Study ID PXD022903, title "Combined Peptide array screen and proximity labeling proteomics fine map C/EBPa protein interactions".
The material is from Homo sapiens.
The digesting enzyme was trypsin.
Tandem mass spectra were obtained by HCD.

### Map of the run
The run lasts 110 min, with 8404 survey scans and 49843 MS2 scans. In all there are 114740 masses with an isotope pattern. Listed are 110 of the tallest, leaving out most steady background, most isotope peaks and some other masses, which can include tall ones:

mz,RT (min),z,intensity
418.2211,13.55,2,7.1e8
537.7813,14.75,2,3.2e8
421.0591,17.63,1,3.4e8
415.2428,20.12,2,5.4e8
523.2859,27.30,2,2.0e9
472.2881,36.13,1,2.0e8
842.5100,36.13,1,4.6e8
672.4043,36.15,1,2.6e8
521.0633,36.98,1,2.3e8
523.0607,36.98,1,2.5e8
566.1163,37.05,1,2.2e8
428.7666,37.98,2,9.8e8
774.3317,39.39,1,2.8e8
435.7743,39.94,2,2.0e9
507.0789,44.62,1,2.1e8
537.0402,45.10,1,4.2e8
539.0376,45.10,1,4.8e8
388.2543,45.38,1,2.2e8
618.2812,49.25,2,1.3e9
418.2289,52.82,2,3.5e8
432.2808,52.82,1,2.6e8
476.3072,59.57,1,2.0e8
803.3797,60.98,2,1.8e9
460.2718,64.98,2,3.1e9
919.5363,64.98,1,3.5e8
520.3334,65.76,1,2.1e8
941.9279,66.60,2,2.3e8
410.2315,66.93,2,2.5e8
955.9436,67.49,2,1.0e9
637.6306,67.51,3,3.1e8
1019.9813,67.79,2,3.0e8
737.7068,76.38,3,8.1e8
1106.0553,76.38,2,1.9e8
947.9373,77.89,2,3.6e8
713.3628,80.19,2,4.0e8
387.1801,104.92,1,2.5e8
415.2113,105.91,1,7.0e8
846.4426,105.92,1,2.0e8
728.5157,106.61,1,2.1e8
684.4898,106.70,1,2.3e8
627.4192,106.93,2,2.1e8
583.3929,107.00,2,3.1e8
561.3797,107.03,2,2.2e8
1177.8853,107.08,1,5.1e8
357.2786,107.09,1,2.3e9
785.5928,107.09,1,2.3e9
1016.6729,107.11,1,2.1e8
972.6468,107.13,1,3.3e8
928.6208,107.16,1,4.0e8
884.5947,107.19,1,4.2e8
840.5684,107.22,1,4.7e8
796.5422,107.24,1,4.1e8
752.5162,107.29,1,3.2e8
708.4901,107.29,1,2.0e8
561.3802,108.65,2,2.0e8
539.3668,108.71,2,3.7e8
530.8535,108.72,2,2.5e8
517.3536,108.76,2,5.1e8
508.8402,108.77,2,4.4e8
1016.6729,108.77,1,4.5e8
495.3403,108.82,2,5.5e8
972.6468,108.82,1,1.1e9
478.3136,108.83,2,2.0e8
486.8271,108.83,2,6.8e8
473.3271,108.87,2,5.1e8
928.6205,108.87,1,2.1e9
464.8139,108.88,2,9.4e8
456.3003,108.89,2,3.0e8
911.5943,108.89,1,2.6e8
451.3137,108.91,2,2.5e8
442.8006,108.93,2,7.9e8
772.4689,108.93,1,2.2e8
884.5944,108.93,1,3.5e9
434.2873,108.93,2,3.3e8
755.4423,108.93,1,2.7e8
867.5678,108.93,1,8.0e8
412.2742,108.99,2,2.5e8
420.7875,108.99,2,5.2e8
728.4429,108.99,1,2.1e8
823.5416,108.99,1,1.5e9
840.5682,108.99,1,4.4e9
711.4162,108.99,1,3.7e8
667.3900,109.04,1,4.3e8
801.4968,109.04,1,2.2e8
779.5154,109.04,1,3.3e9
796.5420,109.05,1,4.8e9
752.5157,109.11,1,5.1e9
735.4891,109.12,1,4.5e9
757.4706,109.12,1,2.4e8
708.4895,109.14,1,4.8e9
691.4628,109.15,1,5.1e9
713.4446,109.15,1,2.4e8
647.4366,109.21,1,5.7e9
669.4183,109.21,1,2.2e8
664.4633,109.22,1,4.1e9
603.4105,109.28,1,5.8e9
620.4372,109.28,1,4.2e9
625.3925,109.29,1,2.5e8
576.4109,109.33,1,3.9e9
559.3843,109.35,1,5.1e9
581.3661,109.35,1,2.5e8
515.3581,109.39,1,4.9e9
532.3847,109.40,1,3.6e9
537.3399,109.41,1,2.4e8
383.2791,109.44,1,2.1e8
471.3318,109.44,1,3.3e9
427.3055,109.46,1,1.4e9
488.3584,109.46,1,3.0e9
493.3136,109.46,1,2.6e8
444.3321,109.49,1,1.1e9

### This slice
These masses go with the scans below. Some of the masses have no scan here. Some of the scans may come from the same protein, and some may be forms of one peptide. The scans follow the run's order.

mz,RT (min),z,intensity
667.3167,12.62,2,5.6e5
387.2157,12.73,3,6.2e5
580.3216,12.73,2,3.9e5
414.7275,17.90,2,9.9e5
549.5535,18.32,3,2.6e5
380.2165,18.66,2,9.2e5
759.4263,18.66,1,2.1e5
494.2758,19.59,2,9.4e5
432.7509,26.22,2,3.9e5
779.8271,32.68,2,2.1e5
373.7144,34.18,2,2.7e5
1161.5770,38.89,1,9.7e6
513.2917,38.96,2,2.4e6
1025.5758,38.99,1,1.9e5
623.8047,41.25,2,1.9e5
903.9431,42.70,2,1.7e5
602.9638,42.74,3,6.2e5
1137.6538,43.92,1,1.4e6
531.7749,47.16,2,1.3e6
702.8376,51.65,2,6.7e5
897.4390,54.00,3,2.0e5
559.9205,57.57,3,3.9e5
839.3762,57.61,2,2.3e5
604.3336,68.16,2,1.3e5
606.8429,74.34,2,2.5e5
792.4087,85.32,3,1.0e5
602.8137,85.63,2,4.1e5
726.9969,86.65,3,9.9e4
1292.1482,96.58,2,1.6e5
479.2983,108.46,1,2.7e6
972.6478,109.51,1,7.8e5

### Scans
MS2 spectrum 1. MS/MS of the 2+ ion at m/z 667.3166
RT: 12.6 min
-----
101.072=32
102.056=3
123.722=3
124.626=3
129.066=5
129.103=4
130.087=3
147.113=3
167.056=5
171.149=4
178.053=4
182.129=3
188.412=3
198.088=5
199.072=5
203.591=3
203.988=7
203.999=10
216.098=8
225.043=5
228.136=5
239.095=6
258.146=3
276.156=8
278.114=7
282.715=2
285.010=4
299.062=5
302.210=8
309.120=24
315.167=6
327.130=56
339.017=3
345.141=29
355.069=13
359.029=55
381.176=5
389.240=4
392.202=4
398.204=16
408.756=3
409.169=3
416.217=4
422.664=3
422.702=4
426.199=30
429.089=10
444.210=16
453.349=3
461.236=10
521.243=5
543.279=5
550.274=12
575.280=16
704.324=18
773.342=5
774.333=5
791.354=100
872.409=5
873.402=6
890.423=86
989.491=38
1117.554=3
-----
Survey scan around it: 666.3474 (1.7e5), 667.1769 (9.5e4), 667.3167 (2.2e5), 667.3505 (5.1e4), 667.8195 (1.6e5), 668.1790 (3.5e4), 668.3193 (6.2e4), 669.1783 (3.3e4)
Annotation: 147.113 [y1 +K] | 276.156 [y2 +E] | 461.236 [y4 +GQ] | 575.280 [y5 +N] | 704.324 [y6 +E] | 791.354 [y7 +S] | 890.423 [y8 +V] | 989.491 [y9 +V] | 1117.554 [y10 +Q] | 345.141 [b3 +ESQ] | 444.210 [b4 +V] | 543.279 [b5 +V] | 873.402 [b8 +SEN] | 129.103 [y1-18] | 130.087 [y1-17] | 258.146 [y2-18] | 773.342 [y7-18] | 774.333 [y7-17] | 872.409 [y8-18] | 550.274 [y10-18^2+] | 199.072 [b2-18] | 327.130 [b3-18] | 426.199 [b4-18] | 102.056 [a1] | 416.217 [a4] | 198.088 [int SQ-18] | 216.098 [int SQ] | 228.136 [int QV] | 315.167 [int SQV] | 101.072 [Imm-Q]
Top candidate: ESQVVSENGQEK (very strong, 99%)
From: Chromodomain-helicase-DNA-binding protein 7 (CHD7, Q9P2D1)

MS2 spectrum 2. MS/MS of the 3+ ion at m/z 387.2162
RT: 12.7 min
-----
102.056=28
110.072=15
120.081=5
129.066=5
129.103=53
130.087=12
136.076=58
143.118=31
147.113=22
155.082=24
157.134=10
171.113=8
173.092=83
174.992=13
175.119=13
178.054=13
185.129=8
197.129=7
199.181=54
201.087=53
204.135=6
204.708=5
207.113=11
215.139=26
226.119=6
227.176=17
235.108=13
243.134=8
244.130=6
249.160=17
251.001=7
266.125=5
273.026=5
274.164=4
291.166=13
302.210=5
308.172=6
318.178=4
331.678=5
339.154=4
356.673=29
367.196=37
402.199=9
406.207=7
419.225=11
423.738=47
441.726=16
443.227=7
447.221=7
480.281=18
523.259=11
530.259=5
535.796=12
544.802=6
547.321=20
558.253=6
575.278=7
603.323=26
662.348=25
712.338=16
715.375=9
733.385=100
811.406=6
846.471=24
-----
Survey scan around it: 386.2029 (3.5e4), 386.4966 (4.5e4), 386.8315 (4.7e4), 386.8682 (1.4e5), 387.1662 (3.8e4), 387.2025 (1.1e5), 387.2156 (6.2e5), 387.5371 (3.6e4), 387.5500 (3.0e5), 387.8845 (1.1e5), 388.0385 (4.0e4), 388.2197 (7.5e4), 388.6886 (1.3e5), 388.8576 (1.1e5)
Annotation: 147.113 [y1 +K] | 204.135 [y2 +G] | 291.166 [y3 +S] | 419.225 [y4 +Q] | 547.321 [y5 +K] | 274.164 [y5^2+] | 662.348 [y6 +D] | 331.678 [y6^2+] | 733.385 [y7 +A] | 367.196 [y7^2+] | 846.471 [y8 +I] | 423.738 [y8^2+] | 480.281 [y9^2+ +I] | 544.802 [y10^2+ +E] | 201.087 [b2 +AE] | 129.103 [y1-18] | 130.087 [y1-17] | 402.199 [y4-17] | 715.375 [y7-18] | 535.796 [y10-18^2+] | 173.092 [a2] | 157.134 [int IA-28] | 185.129 [int IA] | 199.181 [int II-28] | 215.139 [int EI-28] | 227.176 [int II] | 243.134 [int EI] | 244.130 [int DK] | 443.227 [int ADKQ] | 102.056 [Imm-E]
Top candidate: AEIIADKQSGK (very strong, 99%)
From: Heterogeneous nuclear ribonucleoprotein A0 (HNRNPA0, Q13151)
Probable co-eluting peptide: LYAVHQEGNK/3 at m/z 386.87, with 318.178 [y3] | 447.221 [y4] | 575.278 [y5] | 712.338 [y6] | 811.406 [y7]

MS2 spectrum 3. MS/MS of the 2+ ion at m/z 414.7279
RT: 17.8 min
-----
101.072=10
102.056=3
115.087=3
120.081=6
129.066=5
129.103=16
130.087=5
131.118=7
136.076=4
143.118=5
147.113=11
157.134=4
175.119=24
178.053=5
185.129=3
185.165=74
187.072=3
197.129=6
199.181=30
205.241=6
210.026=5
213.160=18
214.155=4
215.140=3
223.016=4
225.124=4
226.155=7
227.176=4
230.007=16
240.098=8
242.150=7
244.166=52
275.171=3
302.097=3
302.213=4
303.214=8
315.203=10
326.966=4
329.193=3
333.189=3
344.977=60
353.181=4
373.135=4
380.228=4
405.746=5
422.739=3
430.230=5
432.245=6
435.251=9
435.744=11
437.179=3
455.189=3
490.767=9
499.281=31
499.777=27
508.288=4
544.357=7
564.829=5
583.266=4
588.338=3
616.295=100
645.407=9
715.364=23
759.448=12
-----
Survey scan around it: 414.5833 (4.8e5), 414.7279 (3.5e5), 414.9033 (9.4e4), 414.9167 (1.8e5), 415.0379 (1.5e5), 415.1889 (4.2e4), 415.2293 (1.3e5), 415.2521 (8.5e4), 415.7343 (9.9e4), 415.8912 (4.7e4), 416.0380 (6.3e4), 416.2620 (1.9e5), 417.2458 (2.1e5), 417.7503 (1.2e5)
Annotation: 147.113 [y1 +K] | 244.166 [y2 +P] | 315.203 [y3 +A] | 430.230 [y4 +D] | 616.295 [y6 +GE] | 715.364 [y7 +V] | 213.160 [b2 +LV] | 129.103 [y1-18] | 130.087 [y1-17] | 226.155 [y2-18] | 185.165 [a2] | 302.097 [int GED] | 373.135 [int GEDA] | 102.056 [Imm-E]
Top candidate: LVGEDAPK (very strong, 99%)
From: Chromodomain-helicase-DNA-binding protein 7 (CHD7, Q9P2D1)

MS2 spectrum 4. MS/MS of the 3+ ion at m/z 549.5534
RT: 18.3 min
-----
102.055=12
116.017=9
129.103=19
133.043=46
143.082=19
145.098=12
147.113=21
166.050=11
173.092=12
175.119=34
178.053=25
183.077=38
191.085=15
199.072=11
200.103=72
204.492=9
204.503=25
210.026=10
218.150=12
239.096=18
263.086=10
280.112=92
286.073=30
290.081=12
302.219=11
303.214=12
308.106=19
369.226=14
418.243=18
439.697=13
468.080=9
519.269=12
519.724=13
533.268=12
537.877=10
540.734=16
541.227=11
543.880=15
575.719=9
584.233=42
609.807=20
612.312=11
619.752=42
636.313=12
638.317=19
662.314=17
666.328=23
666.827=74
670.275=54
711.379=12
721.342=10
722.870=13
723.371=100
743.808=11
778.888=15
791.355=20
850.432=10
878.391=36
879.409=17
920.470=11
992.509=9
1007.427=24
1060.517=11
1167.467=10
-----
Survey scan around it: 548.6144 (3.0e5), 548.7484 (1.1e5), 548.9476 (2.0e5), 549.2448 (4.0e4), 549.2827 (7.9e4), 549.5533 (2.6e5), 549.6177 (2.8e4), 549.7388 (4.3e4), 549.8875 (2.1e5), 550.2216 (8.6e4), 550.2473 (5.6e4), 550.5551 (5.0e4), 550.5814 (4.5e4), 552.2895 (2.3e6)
Annotation: 175.119 [y1 +R] | 418.243 [y3 +KD] | 533.268 [y4 +D] | 662.314 [y5 +E] | 791.355 [y6 +E] | 878.391 [y7 +S] | 439.697 [y7^2+] | 1007.427 [y8 +E] | 1167.467 [y9 +C[Carbamidomethyl]] | 584.233 [y9^2+] | 619.752 [y10^2+ +A] | 670.275 [y11^2+ +T] | 743.808 [y12^2+ +F] | 308.106 [b2 +C[Carbamidomethyl]F] | 575.719 [y9-17^2+] | 133.043 [a1] | 280.112 [a2] | 543.880 [prec-17^3+] | 102.055 [Imm-E]
Top candidate: C[Carbamidomethyl]FTAC[Carbamidomethyl]ESEEDKDR (very strong, 99%)
From: Leukocyte receptor cluster member 8 (LENG8, Q96PV6)

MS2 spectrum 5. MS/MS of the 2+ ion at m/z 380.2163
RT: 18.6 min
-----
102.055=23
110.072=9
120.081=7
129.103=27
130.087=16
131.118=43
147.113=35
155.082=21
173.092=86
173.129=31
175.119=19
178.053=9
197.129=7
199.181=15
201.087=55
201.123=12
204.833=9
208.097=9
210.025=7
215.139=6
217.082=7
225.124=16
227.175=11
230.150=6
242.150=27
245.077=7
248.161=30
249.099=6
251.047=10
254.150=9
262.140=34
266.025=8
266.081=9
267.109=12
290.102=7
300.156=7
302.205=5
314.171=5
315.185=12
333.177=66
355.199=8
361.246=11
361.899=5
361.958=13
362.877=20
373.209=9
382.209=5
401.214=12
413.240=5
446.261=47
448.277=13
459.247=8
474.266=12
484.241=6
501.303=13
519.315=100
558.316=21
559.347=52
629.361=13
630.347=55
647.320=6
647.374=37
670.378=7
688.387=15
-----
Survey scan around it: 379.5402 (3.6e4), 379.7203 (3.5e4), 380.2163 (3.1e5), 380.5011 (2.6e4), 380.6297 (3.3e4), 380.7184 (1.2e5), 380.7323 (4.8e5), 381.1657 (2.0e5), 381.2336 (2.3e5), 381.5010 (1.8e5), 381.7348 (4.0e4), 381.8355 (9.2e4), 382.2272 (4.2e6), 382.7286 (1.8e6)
Compared with scan 2, this peptide measures about 400.21 Da lighter. The peaks in common include scan 2's b2 and y1. Shifted by that mass: that scan's y6 to 262.140 (y2 here), y7 to 333.177 (y3 here), y8 to 446.261 (y4 here).
Annotation: 147.113 [y1 +K] | 262.140 [y2 +D] | 333.177 [y3 +A] | 446.261 [y4 +I] | 559.347 [y5 +I] | 688.387 [y6 +E] | 201.087 [b2 +AE] | 314.171 [b3 +I] | 129.103 [y1-18] | 130.087 [y1-17] | 670.378 [y6-18] | 173.092 [a2] | 300.156 [int IAD] | 413.240 [int IIAD] | 102.055 [Imm-E]
Top candidate: AEIIADK (very strong, 99%)
From: Heterogeneous nuclear ribonucleoprotein A0 (HNRNPA0, Q13151)
Probable co-eluting peptide: LQASLTK/2 at m/z 380.73, with 242.150 [b2] | 248.161 [y2] | 361.246 [y3] | 448.277 [y4] | 519.315 [y5] | 647.374 [y6]

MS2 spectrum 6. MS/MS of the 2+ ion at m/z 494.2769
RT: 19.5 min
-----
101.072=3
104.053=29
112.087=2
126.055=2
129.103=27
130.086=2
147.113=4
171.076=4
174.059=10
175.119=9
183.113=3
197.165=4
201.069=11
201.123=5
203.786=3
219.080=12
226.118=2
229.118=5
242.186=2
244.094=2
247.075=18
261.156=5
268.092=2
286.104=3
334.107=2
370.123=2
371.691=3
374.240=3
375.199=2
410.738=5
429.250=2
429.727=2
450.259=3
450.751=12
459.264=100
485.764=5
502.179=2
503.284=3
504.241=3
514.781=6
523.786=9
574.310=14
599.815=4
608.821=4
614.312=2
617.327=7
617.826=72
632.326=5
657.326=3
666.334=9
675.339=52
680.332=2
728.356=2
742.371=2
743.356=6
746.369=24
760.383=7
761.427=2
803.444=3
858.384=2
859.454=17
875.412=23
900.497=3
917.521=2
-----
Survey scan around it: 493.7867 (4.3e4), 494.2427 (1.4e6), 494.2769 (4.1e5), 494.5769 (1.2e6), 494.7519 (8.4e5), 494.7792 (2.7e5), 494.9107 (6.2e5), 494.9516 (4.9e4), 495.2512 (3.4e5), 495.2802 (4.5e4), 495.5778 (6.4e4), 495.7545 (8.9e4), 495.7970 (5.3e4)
Annotation: 175.119 [y1 +R] | 375.199 [y3 +AE] | 504.241 [y4 +E] | 617.327 [y5 +I] | 746.369 [y6 +E] | 859.454 [y7 +I] | 242.186 [b2 +KI] | 728.356 [y6-18] | 485.764 [prec-17^2+] | 112.087 [Imm-R-17]
Top candidate: KIEIEAER (strong, 90%)
From: Chromodomain-helicase-DNA-binding protein 7 (CHD7, Q9P2D1)

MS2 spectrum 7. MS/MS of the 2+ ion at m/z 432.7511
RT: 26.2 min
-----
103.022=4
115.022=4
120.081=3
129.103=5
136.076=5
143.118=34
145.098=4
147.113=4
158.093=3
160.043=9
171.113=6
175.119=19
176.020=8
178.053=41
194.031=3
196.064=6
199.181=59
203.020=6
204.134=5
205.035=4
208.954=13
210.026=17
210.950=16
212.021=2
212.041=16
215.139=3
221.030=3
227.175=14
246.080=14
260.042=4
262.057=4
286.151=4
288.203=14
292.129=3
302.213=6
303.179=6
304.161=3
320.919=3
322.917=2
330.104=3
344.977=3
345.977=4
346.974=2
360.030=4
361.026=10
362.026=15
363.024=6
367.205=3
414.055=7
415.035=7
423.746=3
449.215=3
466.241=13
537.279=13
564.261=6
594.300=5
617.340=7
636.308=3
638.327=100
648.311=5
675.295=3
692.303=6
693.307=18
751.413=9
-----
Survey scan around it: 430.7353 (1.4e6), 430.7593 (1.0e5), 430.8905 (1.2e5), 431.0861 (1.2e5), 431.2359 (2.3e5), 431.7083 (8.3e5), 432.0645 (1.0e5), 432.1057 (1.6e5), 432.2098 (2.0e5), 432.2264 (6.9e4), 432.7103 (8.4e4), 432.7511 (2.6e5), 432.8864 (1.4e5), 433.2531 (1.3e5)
Annotation: 175.119 [y1 +R] | 303.179 [y2 +Q] | 466.241 [y3 +Y] | 537.279 [y4 +A] | 638.327 [y5 +T] | 751.413 [y6 +I] | 227.175 [b2 +LI] | 158.093 [y1-17] | 286.151 [y2-17] | 449.215 [y3-17] | 367.205 [y6-18^2+] | 199.181 [a2] | 423.746 [prec-18^2+] | 136.076 [Imm-Y]
Top candidate: LITAYQR (very strong, 99%)
From: Chromodomain-helicase-DNA-binding protein 7 (CHD7, Q9P2D1) (or a close relative)

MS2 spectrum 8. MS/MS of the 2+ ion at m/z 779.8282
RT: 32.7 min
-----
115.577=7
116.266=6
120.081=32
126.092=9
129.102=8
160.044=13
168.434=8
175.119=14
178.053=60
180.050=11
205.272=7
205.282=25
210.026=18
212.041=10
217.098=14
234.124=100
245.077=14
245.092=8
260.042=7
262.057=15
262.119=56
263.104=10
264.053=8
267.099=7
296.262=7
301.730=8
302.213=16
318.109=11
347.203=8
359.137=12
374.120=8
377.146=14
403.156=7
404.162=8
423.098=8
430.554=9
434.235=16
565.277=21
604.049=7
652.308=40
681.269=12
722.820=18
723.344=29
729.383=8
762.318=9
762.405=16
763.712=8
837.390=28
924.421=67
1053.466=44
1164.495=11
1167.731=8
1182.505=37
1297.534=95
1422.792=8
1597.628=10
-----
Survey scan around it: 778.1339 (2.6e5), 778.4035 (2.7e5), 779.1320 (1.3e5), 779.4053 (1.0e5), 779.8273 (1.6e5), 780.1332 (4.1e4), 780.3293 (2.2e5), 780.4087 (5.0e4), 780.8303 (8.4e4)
Annotation: 175.119 [y1 +R] | 347.203 [y3 +TA] | 434.235 [y4 +S] | 565.277 [y5 +M] | 652.308 [y6 +S] | 723.344 [y7 +A] | 837.390 [y8 +N] | 924.421 [y9 +S] | 1053.466 [y10 +E] | 1182.505 [y11 +E] | 1297.534 [y12 +D] | 262.119 [b2 +NF] | 377.146 [b3 +D] | 1164.495 [y11-18] | 245.092 [b2-17] | 359.137 [b3-18] | 234.124 [a2] | 245.077 [int DE] | 263.104 [int FD] | 374.120 [int DEE] | 404.162 [int NASM] | 120.081 [Imm-F]
Top candidate: NFDEESNASMSTAR (very strong, 99%)
From: Chromodomain-helicase-DNA-binding protein 7 (CHD7, Q9P2D1)

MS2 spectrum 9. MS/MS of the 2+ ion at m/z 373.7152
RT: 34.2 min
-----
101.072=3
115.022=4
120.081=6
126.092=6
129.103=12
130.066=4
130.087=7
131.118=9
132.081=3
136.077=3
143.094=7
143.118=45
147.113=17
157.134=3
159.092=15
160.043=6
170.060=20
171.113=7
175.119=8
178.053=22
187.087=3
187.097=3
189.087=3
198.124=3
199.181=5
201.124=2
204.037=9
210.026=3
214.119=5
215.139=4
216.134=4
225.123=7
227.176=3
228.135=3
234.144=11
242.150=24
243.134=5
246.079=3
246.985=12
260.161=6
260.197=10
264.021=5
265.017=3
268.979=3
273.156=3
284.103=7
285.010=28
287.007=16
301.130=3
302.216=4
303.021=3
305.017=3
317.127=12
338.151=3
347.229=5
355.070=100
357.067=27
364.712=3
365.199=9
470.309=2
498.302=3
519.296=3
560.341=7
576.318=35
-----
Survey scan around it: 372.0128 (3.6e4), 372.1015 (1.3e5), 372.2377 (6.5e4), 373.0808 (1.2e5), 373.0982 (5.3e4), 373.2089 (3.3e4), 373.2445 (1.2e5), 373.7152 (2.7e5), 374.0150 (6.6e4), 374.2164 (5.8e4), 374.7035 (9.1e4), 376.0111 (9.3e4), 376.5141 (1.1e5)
Annotation: 147.113 [y1 +K] | 260.197 [y2 +L] | 519.296 [y4 +MQ] | 576.318 [y5 +G] | 171.113 [b2 +GL] | 228.135 [b3 +G] | 129.103 [y1-18] | 130.087 [y1-17] | 143.118 [a2] | 364.712 [prec-18^2+] | 365.199 [prec-17^2+] | 317.127 [int GMQ] | 101.072 [Imm-Q]
Top candidate: GLGMQLK (moderate, 80%)
From: Cell death regulator Aven (AVEN, Q9NQS1), if the peptide is right

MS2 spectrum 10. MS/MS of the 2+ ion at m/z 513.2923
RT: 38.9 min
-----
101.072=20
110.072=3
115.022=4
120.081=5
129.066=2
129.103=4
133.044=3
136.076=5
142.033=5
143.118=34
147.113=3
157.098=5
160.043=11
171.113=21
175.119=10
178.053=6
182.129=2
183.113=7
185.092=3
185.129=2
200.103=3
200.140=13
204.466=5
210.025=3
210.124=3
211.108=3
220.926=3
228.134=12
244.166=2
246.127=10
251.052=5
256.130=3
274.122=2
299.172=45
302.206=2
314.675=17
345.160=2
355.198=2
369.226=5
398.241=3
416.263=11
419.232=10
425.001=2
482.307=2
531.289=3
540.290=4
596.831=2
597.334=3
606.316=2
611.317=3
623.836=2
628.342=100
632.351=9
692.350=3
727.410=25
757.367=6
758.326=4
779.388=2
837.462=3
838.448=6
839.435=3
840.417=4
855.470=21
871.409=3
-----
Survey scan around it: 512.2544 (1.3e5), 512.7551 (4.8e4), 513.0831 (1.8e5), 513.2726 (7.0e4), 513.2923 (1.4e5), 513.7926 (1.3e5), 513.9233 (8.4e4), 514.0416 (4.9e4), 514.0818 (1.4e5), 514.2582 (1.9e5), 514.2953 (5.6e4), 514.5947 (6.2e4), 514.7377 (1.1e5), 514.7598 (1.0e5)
Annotation: 175.119 [y1 +R] | 416.263 [y3 +QI] | 531.289 [y4 +D] | 628.342 [y5 +P] | 314.675 [y5^2+] | 727.410 [y6 +V] | 855.470 [y7 +Q] | 171.113 [b2 +AV] | 299.172 [b3 +Q] | 398.241 [b4 +V] | 611.317 [y5-17] | 837.462 [y7-18] | 838.448 [y7-17] | 419.232 [y7-18^2+] | 143.118 [a2] | 200.140 [int VQ-28] | 228.134 [int VQ] | 101.072 [Imm-Q]
Top candidate: AVQVPDQIR (very strong, 99%)
From: Chromodomain-helicase-DNA-binding protein 7 (CHD7, Q9P2D1)

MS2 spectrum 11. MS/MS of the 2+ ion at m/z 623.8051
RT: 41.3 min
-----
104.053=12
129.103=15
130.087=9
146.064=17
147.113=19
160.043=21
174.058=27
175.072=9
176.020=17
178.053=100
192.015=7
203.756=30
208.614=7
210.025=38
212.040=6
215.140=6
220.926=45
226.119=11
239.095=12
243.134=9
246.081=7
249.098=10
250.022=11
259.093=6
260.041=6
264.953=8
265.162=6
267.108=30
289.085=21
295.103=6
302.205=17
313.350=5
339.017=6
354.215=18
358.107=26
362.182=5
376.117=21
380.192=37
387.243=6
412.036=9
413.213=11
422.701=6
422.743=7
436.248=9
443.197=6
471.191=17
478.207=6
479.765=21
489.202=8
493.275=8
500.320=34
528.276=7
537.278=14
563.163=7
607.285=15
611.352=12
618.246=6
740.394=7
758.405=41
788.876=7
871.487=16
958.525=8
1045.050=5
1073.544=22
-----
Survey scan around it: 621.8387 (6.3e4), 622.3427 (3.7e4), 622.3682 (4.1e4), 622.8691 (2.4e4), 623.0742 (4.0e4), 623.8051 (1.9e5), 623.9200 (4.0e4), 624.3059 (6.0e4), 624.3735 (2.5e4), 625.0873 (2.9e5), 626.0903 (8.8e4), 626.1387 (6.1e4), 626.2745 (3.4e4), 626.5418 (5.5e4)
Annotation: 147.113 [y1 +K] | 500.320 [y4 +PQK] | 758.405 [y6 +EE] | 871.487 [y7 +L] | 436.248 [y7^2+] | 958.525 [y8 +S] | 479.765 [y8^2+] | 1073.544 [y9 +D] | 537.278 [y9^2+] | 174.058 [b1 +[Acetyl]-M] | 289.085 [b2 +D] | 376.117 [b3 +S] | 489.202 [b4 +L] | 618.246 [b5 +E] | 129.103 [y1-18] | 130.087 [y1-17] | 611.352 [y5-18] | 740.394 [y6-18] | 528.276 [y9-18^2+] | 358.107 [b3-18] | 471.191 [b4-18] | 146.064 [a1] | 354.215 [int PQK] | 104.053 [Imm-M]
Top candidate: [Acetyl]-MDSLEEPQKK (very strong, 99%)
From: Activating transcription factor 7-interacting protein 1 (ATF7IP, Q6VMQ6)

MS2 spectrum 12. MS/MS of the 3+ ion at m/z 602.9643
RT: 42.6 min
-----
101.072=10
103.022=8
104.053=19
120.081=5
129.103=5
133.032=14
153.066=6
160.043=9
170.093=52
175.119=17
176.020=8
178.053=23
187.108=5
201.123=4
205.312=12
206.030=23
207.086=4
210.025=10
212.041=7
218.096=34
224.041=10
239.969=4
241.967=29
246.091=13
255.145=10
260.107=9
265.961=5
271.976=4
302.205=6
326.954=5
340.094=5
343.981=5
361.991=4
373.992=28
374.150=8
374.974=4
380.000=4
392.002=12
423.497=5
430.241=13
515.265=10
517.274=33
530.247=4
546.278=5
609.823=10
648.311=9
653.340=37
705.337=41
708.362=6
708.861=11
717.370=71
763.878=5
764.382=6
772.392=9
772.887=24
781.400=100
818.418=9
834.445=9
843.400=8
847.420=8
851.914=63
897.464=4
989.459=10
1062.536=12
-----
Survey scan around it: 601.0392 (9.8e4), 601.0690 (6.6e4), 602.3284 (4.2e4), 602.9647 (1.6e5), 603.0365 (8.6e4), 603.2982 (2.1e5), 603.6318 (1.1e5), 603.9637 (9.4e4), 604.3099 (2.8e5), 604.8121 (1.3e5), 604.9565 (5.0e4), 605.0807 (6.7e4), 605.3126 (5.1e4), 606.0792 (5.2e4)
Annotation: 175.119 [y1 +R] | 430.241 [y4 +SAP] | 517.274 [y5 +S] | 648.311 [y6 +M] | 705.337 [y7 +G] | 818.418 [y8 +I] | 1062.536 [y10 +PF] | 609.823 [y11^2+ +R] | 653.340 [y12^2+ +S] | 717.370 [y13^2+ +Q] | 781.400 [y14^2+ +Q] | 246.091 [b2 +NM] | 374.150 [b3 +Q] | 989.459 [b8] | 255.145 [y2-17] | 708.362 [y13-18^2+] | 708.861 [y13-17^2+] | 772.392 [y14-18^2+] | 772.887 [y14-17^2+] | 218.096 [a2] | 260.107 [int MQ] | 546.278 [int PFIGM] | 101.072 [Imm-Q] | 104.053 [Imm-M] | 120.081 [Imm-F]
Top candidate: NMQQSRPFIGMSSAPR (very strong, 99%)
From: Chromodomain-helicase-DNA-binding protein 7 (CHD7, Q9P2D1)

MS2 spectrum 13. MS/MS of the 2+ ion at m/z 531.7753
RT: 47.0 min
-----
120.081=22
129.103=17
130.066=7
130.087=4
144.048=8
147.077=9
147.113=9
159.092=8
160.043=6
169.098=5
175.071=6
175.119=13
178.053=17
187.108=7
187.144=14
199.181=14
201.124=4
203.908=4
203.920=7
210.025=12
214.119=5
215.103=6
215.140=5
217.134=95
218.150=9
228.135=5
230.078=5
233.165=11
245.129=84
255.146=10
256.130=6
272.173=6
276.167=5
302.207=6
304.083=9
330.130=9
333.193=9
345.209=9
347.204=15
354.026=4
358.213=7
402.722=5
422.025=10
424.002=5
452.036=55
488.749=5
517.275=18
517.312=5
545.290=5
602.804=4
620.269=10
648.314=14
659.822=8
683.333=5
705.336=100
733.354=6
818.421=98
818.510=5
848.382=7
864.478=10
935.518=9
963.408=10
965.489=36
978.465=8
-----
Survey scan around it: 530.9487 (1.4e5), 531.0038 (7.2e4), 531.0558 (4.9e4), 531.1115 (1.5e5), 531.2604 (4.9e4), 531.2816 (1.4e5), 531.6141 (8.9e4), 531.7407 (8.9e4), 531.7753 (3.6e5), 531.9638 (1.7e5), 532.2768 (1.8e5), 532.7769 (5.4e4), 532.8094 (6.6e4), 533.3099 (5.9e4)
Relative to scan 12, this peptide measures about 744.34 Da lighter. Recurring here: that scan's y1, y5, y6, y7 and y8. Shifted by that mass: scan 12's b8 to 245.129 (b2 here).
Annotation: 175.119 [y1 +R] | 272.173 [y2 +P] | 517.275 [y5 +SSA] | 648.314 [y6 +M] | 705.336 [y7 +G] | 818.421 [y8 +I] | 965.489 [y9 +F] | 245.129 [b2 +PF] | 358.213 [b3 +I] | 255.146 [y2-17] | 217.134 [a2] | 147.077 [int SS-28] | 169.098 [int AP] | 175.071 [int SS] | 256.130 [int SAP] | 120.081 [Imm-F]
Top candidate: PFIGMSSAPR (very strong, 99%)
From: Chromodomain-helicase-DNA-binding protein 7 (CHD7, Q9P2D1)

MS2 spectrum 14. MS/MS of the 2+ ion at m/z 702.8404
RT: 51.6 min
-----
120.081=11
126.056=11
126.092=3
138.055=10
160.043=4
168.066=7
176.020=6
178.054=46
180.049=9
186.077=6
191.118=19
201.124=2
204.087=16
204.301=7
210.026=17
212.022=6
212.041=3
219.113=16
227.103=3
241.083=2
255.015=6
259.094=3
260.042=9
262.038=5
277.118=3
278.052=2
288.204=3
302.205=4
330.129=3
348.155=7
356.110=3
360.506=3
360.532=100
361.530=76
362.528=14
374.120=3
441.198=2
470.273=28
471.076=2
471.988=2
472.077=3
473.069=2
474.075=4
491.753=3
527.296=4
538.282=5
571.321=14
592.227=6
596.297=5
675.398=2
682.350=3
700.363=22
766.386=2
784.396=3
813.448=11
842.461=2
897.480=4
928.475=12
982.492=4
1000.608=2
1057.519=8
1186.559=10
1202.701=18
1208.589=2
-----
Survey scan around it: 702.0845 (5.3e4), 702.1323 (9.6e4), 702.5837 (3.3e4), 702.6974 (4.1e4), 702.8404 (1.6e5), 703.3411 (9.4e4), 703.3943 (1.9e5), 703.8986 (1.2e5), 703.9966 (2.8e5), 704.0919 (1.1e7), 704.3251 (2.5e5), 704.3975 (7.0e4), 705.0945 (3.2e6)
Annotation: 470.273 [y4] | 571.321 [y5 +T] | 700.363 [y6 +E] | 813.448 [y7 +I] | 928.475 [y8 +D] | 1057.519 [y9 +E] | 1186.559 [y10 +E] | 219.113 [b2 +AF] | 348.155 [b3 +E] | 592.227 [b5 +ED] | 682.350 [y6-18] | 191.118 [a2] | 356.110 [int EED-18] | 374.120 [int EED] | 120.081 [Imm-F]
Top candidate: AFEEDIETPPTR (very strong, 99%)
From: Chromodomain-helicase-DNA-binding protein 7 (CHD7, Q9P2D1)

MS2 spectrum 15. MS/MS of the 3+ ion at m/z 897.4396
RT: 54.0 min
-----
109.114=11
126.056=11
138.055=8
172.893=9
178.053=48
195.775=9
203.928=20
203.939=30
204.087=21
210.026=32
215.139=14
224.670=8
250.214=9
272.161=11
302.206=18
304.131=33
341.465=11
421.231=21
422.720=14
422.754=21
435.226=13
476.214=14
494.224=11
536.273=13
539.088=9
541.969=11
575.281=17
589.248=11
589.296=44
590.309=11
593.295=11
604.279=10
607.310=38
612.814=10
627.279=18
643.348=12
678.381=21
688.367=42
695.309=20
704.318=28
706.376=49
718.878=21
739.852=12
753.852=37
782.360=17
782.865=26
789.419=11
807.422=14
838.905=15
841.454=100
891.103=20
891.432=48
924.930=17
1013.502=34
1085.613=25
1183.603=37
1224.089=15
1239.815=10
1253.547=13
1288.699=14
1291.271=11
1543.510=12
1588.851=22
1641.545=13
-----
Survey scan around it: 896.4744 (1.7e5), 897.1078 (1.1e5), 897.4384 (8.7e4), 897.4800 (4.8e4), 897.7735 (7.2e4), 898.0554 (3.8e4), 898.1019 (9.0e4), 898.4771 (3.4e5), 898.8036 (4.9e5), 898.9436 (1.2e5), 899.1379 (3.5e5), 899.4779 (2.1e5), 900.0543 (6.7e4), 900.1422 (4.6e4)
Annotation: 841.454 [y7] | 421.231 [y7^2+] | 1013.502 [y9 +GD] | 1183.603 [y11 +GL] | 718.878 [y14^2+ +PGV] | 1224.089 [y23^2+] | 1253.547 [b11] | 627.279 [b11^2+] | 704.318 [b13^2+ +PG] | 753.852 [b14^2+ +V] | 782.360 [b15^2+ +G] | 838.905 [b16^2+ +L] | 924.930 [b18^2+ +GD] | 695.309 [b13-18^2+] | 215.139 [a2] | 891.103 [prec-18^3+] | 891.432 [prec-17^3+] | 272.161 [int LTG] | 782.865 [b15^2+ 13C]
Top candidate: ELTGHMRPNGC[Carbamidomethyl]PGVGLGDPQAIQER picked at isotope +1 (strong, 90%)
From: Chromodomain-helicase-DNA-binding protein 7 (CHD7, Q9P2D1)

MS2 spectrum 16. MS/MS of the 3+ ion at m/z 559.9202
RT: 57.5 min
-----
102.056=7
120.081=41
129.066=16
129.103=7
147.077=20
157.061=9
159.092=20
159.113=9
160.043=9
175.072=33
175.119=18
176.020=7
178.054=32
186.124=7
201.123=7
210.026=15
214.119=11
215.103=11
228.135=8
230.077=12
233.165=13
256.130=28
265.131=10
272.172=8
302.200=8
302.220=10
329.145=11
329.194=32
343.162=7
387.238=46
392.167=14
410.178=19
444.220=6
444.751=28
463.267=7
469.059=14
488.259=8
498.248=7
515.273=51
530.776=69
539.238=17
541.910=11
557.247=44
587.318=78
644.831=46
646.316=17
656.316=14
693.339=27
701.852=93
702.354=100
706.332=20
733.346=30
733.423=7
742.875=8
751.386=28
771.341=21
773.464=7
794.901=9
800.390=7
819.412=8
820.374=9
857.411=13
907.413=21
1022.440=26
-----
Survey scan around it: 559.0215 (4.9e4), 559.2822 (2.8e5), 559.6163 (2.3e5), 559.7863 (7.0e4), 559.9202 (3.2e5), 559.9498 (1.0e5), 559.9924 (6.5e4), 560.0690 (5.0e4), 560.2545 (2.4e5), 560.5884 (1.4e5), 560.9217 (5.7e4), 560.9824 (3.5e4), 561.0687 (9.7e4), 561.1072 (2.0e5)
Annotation: 175.119 [y1 +R] | 272.172 [y2 +P] | 329.194 [y3 +G] | 515.273 [y4 +W] | 646.316 [y5 +M] | 733.346 [y6 +S] | 820.374 [y7 +S] | 907.413 [y8 +S] | 1022.440 [y9 +D] | 410.178 [b4] | 557.247 [b5 +F] | 656.316 [b6 +V] | 771.341 [b7 +D] | 498.248 [y4-17] | 392.167 [b4-18] | 539.238 [b5-18] | 120.081 [Imm-F] | 159.092 [Imm-W]
Top candidate: HGQSFVDSSSMWGPR (very strong, 99%)
From: Chromodomain-helicase-DNA-binding protein 7 (CHD7, Q9P2D1)

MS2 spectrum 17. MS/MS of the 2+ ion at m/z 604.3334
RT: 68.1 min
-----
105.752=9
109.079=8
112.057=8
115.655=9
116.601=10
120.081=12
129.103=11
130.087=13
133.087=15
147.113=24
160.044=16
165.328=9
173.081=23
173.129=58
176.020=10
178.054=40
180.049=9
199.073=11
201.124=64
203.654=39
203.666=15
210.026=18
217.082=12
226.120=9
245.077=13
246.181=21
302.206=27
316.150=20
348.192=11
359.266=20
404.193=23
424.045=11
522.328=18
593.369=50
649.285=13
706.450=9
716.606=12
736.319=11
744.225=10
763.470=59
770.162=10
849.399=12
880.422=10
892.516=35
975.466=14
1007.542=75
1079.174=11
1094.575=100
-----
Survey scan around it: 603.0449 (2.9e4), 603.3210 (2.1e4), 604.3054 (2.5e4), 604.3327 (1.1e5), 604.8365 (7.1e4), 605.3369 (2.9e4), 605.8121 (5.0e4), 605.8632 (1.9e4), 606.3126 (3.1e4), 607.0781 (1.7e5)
Annotation: 147.113 [y1 +K] | 246.181 [y2 +V] | 359.266 [y3 +L] | 522.328 [y4 +Y] | 593.369 [y5 +A] | 706.450 [y6 +I] | 763.470 [y7 +G] | 892.516 [y8 +E] | 1007.542 [y9 +D] | 1094.575 [y10 +S] | 201.124 [b2 +IS] | 316.150 [b3 +D] | 849.399 [b8] | 129.103 [y1-18] | 130.087 [y1-17] | 173.129 [a2] | 217.082 [int DE-28] | 245.077 [int DE] | 348.192 [int IAY]
Top candidate: ISDEGIAYLVK (very strong, 99%)
From: Replication factor C subunit 4 (RFC4, P35249)

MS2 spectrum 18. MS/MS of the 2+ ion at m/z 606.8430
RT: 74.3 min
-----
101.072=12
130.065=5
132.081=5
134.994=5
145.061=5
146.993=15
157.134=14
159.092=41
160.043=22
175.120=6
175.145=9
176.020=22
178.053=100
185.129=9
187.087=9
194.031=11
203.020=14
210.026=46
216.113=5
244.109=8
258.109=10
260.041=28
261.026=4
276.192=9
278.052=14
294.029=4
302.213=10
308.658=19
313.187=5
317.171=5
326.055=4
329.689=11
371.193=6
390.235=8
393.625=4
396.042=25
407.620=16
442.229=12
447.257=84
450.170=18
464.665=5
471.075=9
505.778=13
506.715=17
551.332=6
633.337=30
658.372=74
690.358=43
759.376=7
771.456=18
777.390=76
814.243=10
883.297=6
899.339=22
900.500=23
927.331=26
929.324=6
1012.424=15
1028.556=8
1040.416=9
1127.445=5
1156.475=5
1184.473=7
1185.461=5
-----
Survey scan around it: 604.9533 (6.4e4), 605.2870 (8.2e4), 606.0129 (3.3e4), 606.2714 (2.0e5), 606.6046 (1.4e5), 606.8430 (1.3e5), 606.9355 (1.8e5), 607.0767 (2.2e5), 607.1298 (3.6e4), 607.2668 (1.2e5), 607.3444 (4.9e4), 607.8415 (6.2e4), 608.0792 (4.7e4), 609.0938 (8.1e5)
Annotation: 175.120 [y1 +R] | 658.372 [y5] | 329.689 [y5^2+] | 771.456 [y6 +L] | 900.500 [y7 +E] | 1028.556 [y8 +Q] | 185.129 [b2 +AL] | 313.187 [b3 +Q] | 442.229 [b4 +E] | 505.778 [y8-18^2+] | 157.134 [a2] | 101.072 [Imm-Q]
Top candidate: ALQELPLC[Carbamidomethyl]LR (very strong, 99%)
From: Cell death regulator Aven (AVEN, Q9NQS1)

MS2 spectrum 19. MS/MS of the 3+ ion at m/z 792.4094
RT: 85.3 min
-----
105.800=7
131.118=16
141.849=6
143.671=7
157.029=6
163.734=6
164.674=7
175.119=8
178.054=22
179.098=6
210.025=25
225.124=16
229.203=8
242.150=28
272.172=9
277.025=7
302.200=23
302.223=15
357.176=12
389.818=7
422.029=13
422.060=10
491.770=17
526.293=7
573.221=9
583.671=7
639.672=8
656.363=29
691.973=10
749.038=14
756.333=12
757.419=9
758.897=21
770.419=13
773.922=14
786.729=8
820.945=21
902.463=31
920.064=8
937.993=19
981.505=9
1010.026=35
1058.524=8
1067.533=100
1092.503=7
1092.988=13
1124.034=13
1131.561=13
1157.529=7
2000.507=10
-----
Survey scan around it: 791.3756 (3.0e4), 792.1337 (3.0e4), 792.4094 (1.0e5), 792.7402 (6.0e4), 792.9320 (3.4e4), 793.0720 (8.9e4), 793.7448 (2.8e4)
Annotation: 175.119 [y1 +R] | 656.363 [y11^2+] | 770.419 [y13^2+ +ID] | 820.945 [y14^2+ +T] | 902.463 [y15^2+ +Y] | 937.993 [y16^2+ +A] | 981.505 [y17^2+ +S] | 1010.026 [y18^2+ +G] | 1067.533 [y19^2+ +D] | 1131.561 [y20^2+ +Q] | 242.150 [b2 +LQ] | 357.176 [b3 +D] | 526.293 [y5-17] | 1058.524 [y19-18^2+] | 225.124 [b2-17] | 786.729 [prec-17^3+]
Top candidate: LQDGSAYTIDWSREPLPGLTR (very strong, 99%)
From: Leukocyte receptor cluster member 8 (LENG8, Q96PV6)

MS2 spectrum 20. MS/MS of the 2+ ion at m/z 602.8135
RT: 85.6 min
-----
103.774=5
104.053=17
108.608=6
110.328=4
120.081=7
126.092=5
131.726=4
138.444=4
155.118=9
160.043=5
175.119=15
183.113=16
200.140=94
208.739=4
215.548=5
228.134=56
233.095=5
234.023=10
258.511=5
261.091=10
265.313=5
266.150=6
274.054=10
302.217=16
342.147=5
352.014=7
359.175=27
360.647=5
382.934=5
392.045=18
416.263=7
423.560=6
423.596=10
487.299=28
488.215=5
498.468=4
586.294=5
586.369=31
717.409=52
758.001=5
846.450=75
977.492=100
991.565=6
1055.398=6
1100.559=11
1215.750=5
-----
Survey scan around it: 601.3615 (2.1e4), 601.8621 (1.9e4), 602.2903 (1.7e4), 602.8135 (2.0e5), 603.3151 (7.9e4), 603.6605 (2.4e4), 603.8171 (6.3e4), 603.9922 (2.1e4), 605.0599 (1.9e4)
Annotation: 175.119 [y1 +R] | 416.263 [y3 +QL] | 487.299 [y4 +A] | 586.369 [y5 +V] | 717.409 [y6 +M] | 846.450 [y7 +E] | 977.492 [y8 +M] | 228.134 [b2 +NL] | 359.175 [b3 +M] | 488.215 [b4 +E] | 342.147 [b3-17] | 200.140 [a2] | 233.095 [int ME-28] | 261.091 [int ME] | 104.053 [Imm-M]
Top candidate: NLMEMVAQLR (very strong, 99%)
From: Chromodomain-helicase-DNA-binding protein 7 (CHD7, Q9P2D1)

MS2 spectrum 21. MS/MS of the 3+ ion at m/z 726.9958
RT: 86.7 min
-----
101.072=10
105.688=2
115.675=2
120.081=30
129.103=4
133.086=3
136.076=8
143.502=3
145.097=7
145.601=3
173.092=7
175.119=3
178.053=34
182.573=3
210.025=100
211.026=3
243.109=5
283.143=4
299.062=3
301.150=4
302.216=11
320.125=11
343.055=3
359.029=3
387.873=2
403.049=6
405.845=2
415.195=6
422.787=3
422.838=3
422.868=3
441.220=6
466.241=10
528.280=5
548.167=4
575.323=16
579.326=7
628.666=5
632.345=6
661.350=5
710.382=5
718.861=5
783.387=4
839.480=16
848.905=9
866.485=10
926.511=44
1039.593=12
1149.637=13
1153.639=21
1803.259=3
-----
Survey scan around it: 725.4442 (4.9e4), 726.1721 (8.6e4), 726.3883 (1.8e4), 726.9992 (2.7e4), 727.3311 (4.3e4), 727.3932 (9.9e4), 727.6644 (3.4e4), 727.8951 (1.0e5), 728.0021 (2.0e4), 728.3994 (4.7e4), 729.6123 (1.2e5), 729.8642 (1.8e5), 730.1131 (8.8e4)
Annotation: 175.119 [y1 +R] | 441.220 [y3 +HE] | 866.485 [y7] | 1149.637 [y10 +PSV] | 575.323 [y10^2+] | 661.350 [y12^2+ +GD] | 718.861 [y13^2+ +D] | 783.387 [y14^2+ +E] | 848.905 [y15^2+ +M] | 320.125 [b3 +DGF] | 101.072 [Imm-Q] | 120.081 [Imm-F] | 136.076 [Imm-Y]
Top candidate: DGFYMEDGDPSVAQLLHER (very strong, 99%)
From: Chromodomain-helicase-DNA-binding protein 7 (CHD7, Q9P2D1)
Probable co-eluting peptide: TAQNLSIFLGSFR/2 at m/z 727.39, with 173.092 [b2] | 301.150 [b3] | 415.195 [b4] | 466.241 [y4] | 528.280 [b5] | 579.326 [y5] | 839.480 [y7] | 926.511 [y8] | 1039.593 [y9] | 1153.639 [y10]

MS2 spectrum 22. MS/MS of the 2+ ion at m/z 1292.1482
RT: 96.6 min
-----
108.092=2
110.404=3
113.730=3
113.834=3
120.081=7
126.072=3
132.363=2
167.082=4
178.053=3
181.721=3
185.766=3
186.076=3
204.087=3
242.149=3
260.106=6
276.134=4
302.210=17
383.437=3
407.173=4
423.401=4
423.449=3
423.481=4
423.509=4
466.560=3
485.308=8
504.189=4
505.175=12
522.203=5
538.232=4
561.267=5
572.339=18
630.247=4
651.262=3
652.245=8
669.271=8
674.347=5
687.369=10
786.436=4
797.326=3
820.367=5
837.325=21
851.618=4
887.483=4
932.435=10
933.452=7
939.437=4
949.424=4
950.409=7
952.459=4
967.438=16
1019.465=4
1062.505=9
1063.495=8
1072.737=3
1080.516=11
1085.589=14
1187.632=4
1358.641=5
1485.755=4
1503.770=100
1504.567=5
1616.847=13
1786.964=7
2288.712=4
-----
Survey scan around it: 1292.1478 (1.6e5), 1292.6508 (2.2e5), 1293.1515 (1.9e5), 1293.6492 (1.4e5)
Annotation: 485.308 [y4] | 572.339 [y5 +S] | 687.369 [y6 +D] | 786.436 [y7 +V] | 887.483 [y8 +T] | 1085.589 [y10 +PT] | 1503.770 [y14] | 1616.847 [y15 +I] | 1786.964 [y17 +GL] | 260.106 [b2 +QM] | 407.173 [b3 +F] | 522.203 [b4 +D] | 669.271 [b5 +F] | 797.326 [b6 +Q] | 967.438 [b8 +GL] | 1080.516 [b9 +I] | 1485.755 [y14-18] | 504.189 [b4-18] | 505.175 [b4-17] | 651.262 [b5-18] | 652.245 [b5-17] | 837.325 [b7-17] | 949.424 [b8-18] | 950.409 [b8-17] | 1062.505 [b9-18] | 1063.495 [b9-17] | 939.437 [a8] | 242.149 [int LQ] | 276.134 [int FQ] | 538.232 [int FDFQ] | 120.081 [Imm-F]
Top candidate: QMFDFQGLIPGYTPTTVDSPLQK (very strong, 99%)
From: Chromodomain-helicase-DNA-binding protein 7 (CHD7, Q9P2D1)

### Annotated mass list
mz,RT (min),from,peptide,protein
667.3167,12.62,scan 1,ESQVVSENGQEK,CHD7
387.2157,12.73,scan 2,AEIIADKQSGK,HNRNPA0
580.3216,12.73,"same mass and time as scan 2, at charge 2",AEIIADKQSGK,HNRNPA0
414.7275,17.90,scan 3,LVGEDAPK,CHD7
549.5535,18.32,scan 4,C[Carbamidomethyl]FTAC[Carbamidomethyl]ESEEDKDR,LENG8
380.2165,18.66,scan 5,AEIIADK,HNRNPA0
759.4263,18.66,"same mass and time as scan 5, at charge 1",AEIIADK,HNRNPA0
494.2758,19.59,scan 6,KIEIEAER,CHD7
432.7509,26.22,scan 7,LITAYQR,CHD7 (or a close relative)
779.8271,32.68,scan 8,NFDEESNASMSTAR,CHD7
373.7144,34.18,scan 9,GLGMQLK (uncertain),"AVEN, if the peptide is right"
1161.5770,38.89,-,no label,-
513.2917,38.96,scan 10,AVQVPDQIR,CHD7
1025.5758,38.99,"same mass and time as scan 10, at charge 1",AVQVPDQIR,CHD7
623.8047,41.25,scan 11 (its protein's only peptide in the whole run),[Acetyl]-MDSLEEPQKK,ATF7IP (rests on one peptide)
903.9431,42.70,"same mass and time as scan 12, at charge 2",NMQQSRPFIGMSSAPR,CHD7
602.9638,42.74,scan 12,NMQQSRPFIGMSSAPR,CHD7
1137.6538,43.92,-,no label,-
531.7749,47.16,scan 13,PFIGMSSAPR,CHD7
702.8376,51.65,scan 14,AFEEDIETPPTR,CHD7
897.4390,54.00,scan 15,ELTGHMRPNGC[Carbamidomethyl]PGVGLGDPQAIQER picked at isotope +1,CHD7
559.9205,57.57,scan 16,HGQSFVDSSSMWGPR,CHD7
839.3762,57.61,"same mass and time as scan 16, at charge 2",HGQSFVDSSSMWGPR,CHD7
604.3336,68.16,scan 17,ISDEGIAYLVK,RFC4
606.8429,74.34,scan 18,ALQELPLC[Carbamidomethyl]LR,AVEN
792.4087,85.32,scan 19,LQDGSAYTIDWSREPLPGLTR,LENG8
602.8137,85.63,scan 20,NLMEMVAQLR,CHD7
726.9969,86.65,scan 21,DGFYMEDGDPSVAQLLHER,CHD7
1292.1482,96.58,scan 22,QMFDFQGLIPGYTPTTVDSPLQK,CHD7
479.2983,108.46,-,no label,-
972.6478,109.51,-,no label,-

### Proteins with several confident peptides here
- Scans 1, 3, 6, 7, 8, 10, 12, 13, 14, 15, 16, 20, 21 and 22: 14 peptides of Chromodomain-helicase-DNA-binding protein 7 (CHD7, Q9P2D1). These scans cover residues 134-157, 454-494, 1916-1922, 2267-2280, 2285-2303, 2338-2360, 2406-2413, 2419-2440, 2544-2555 and 2580-2587 of its 2997 residues. 1 of the peptides could also come from a close relative.
- Scans 2 and 5: 2 peptides of Heterogeneous nuclear ribonucleoprotein A0 (HNRNPA0, Q13151). These scans cover residues 127-137 of its 305 residues.
- Scans 4 and 19: 2 peptides of Leukocyte receptor cluster member 8 (LENG8, Q96PV6). These scans cover residues 300-312 and 325-345 of its 800 residues.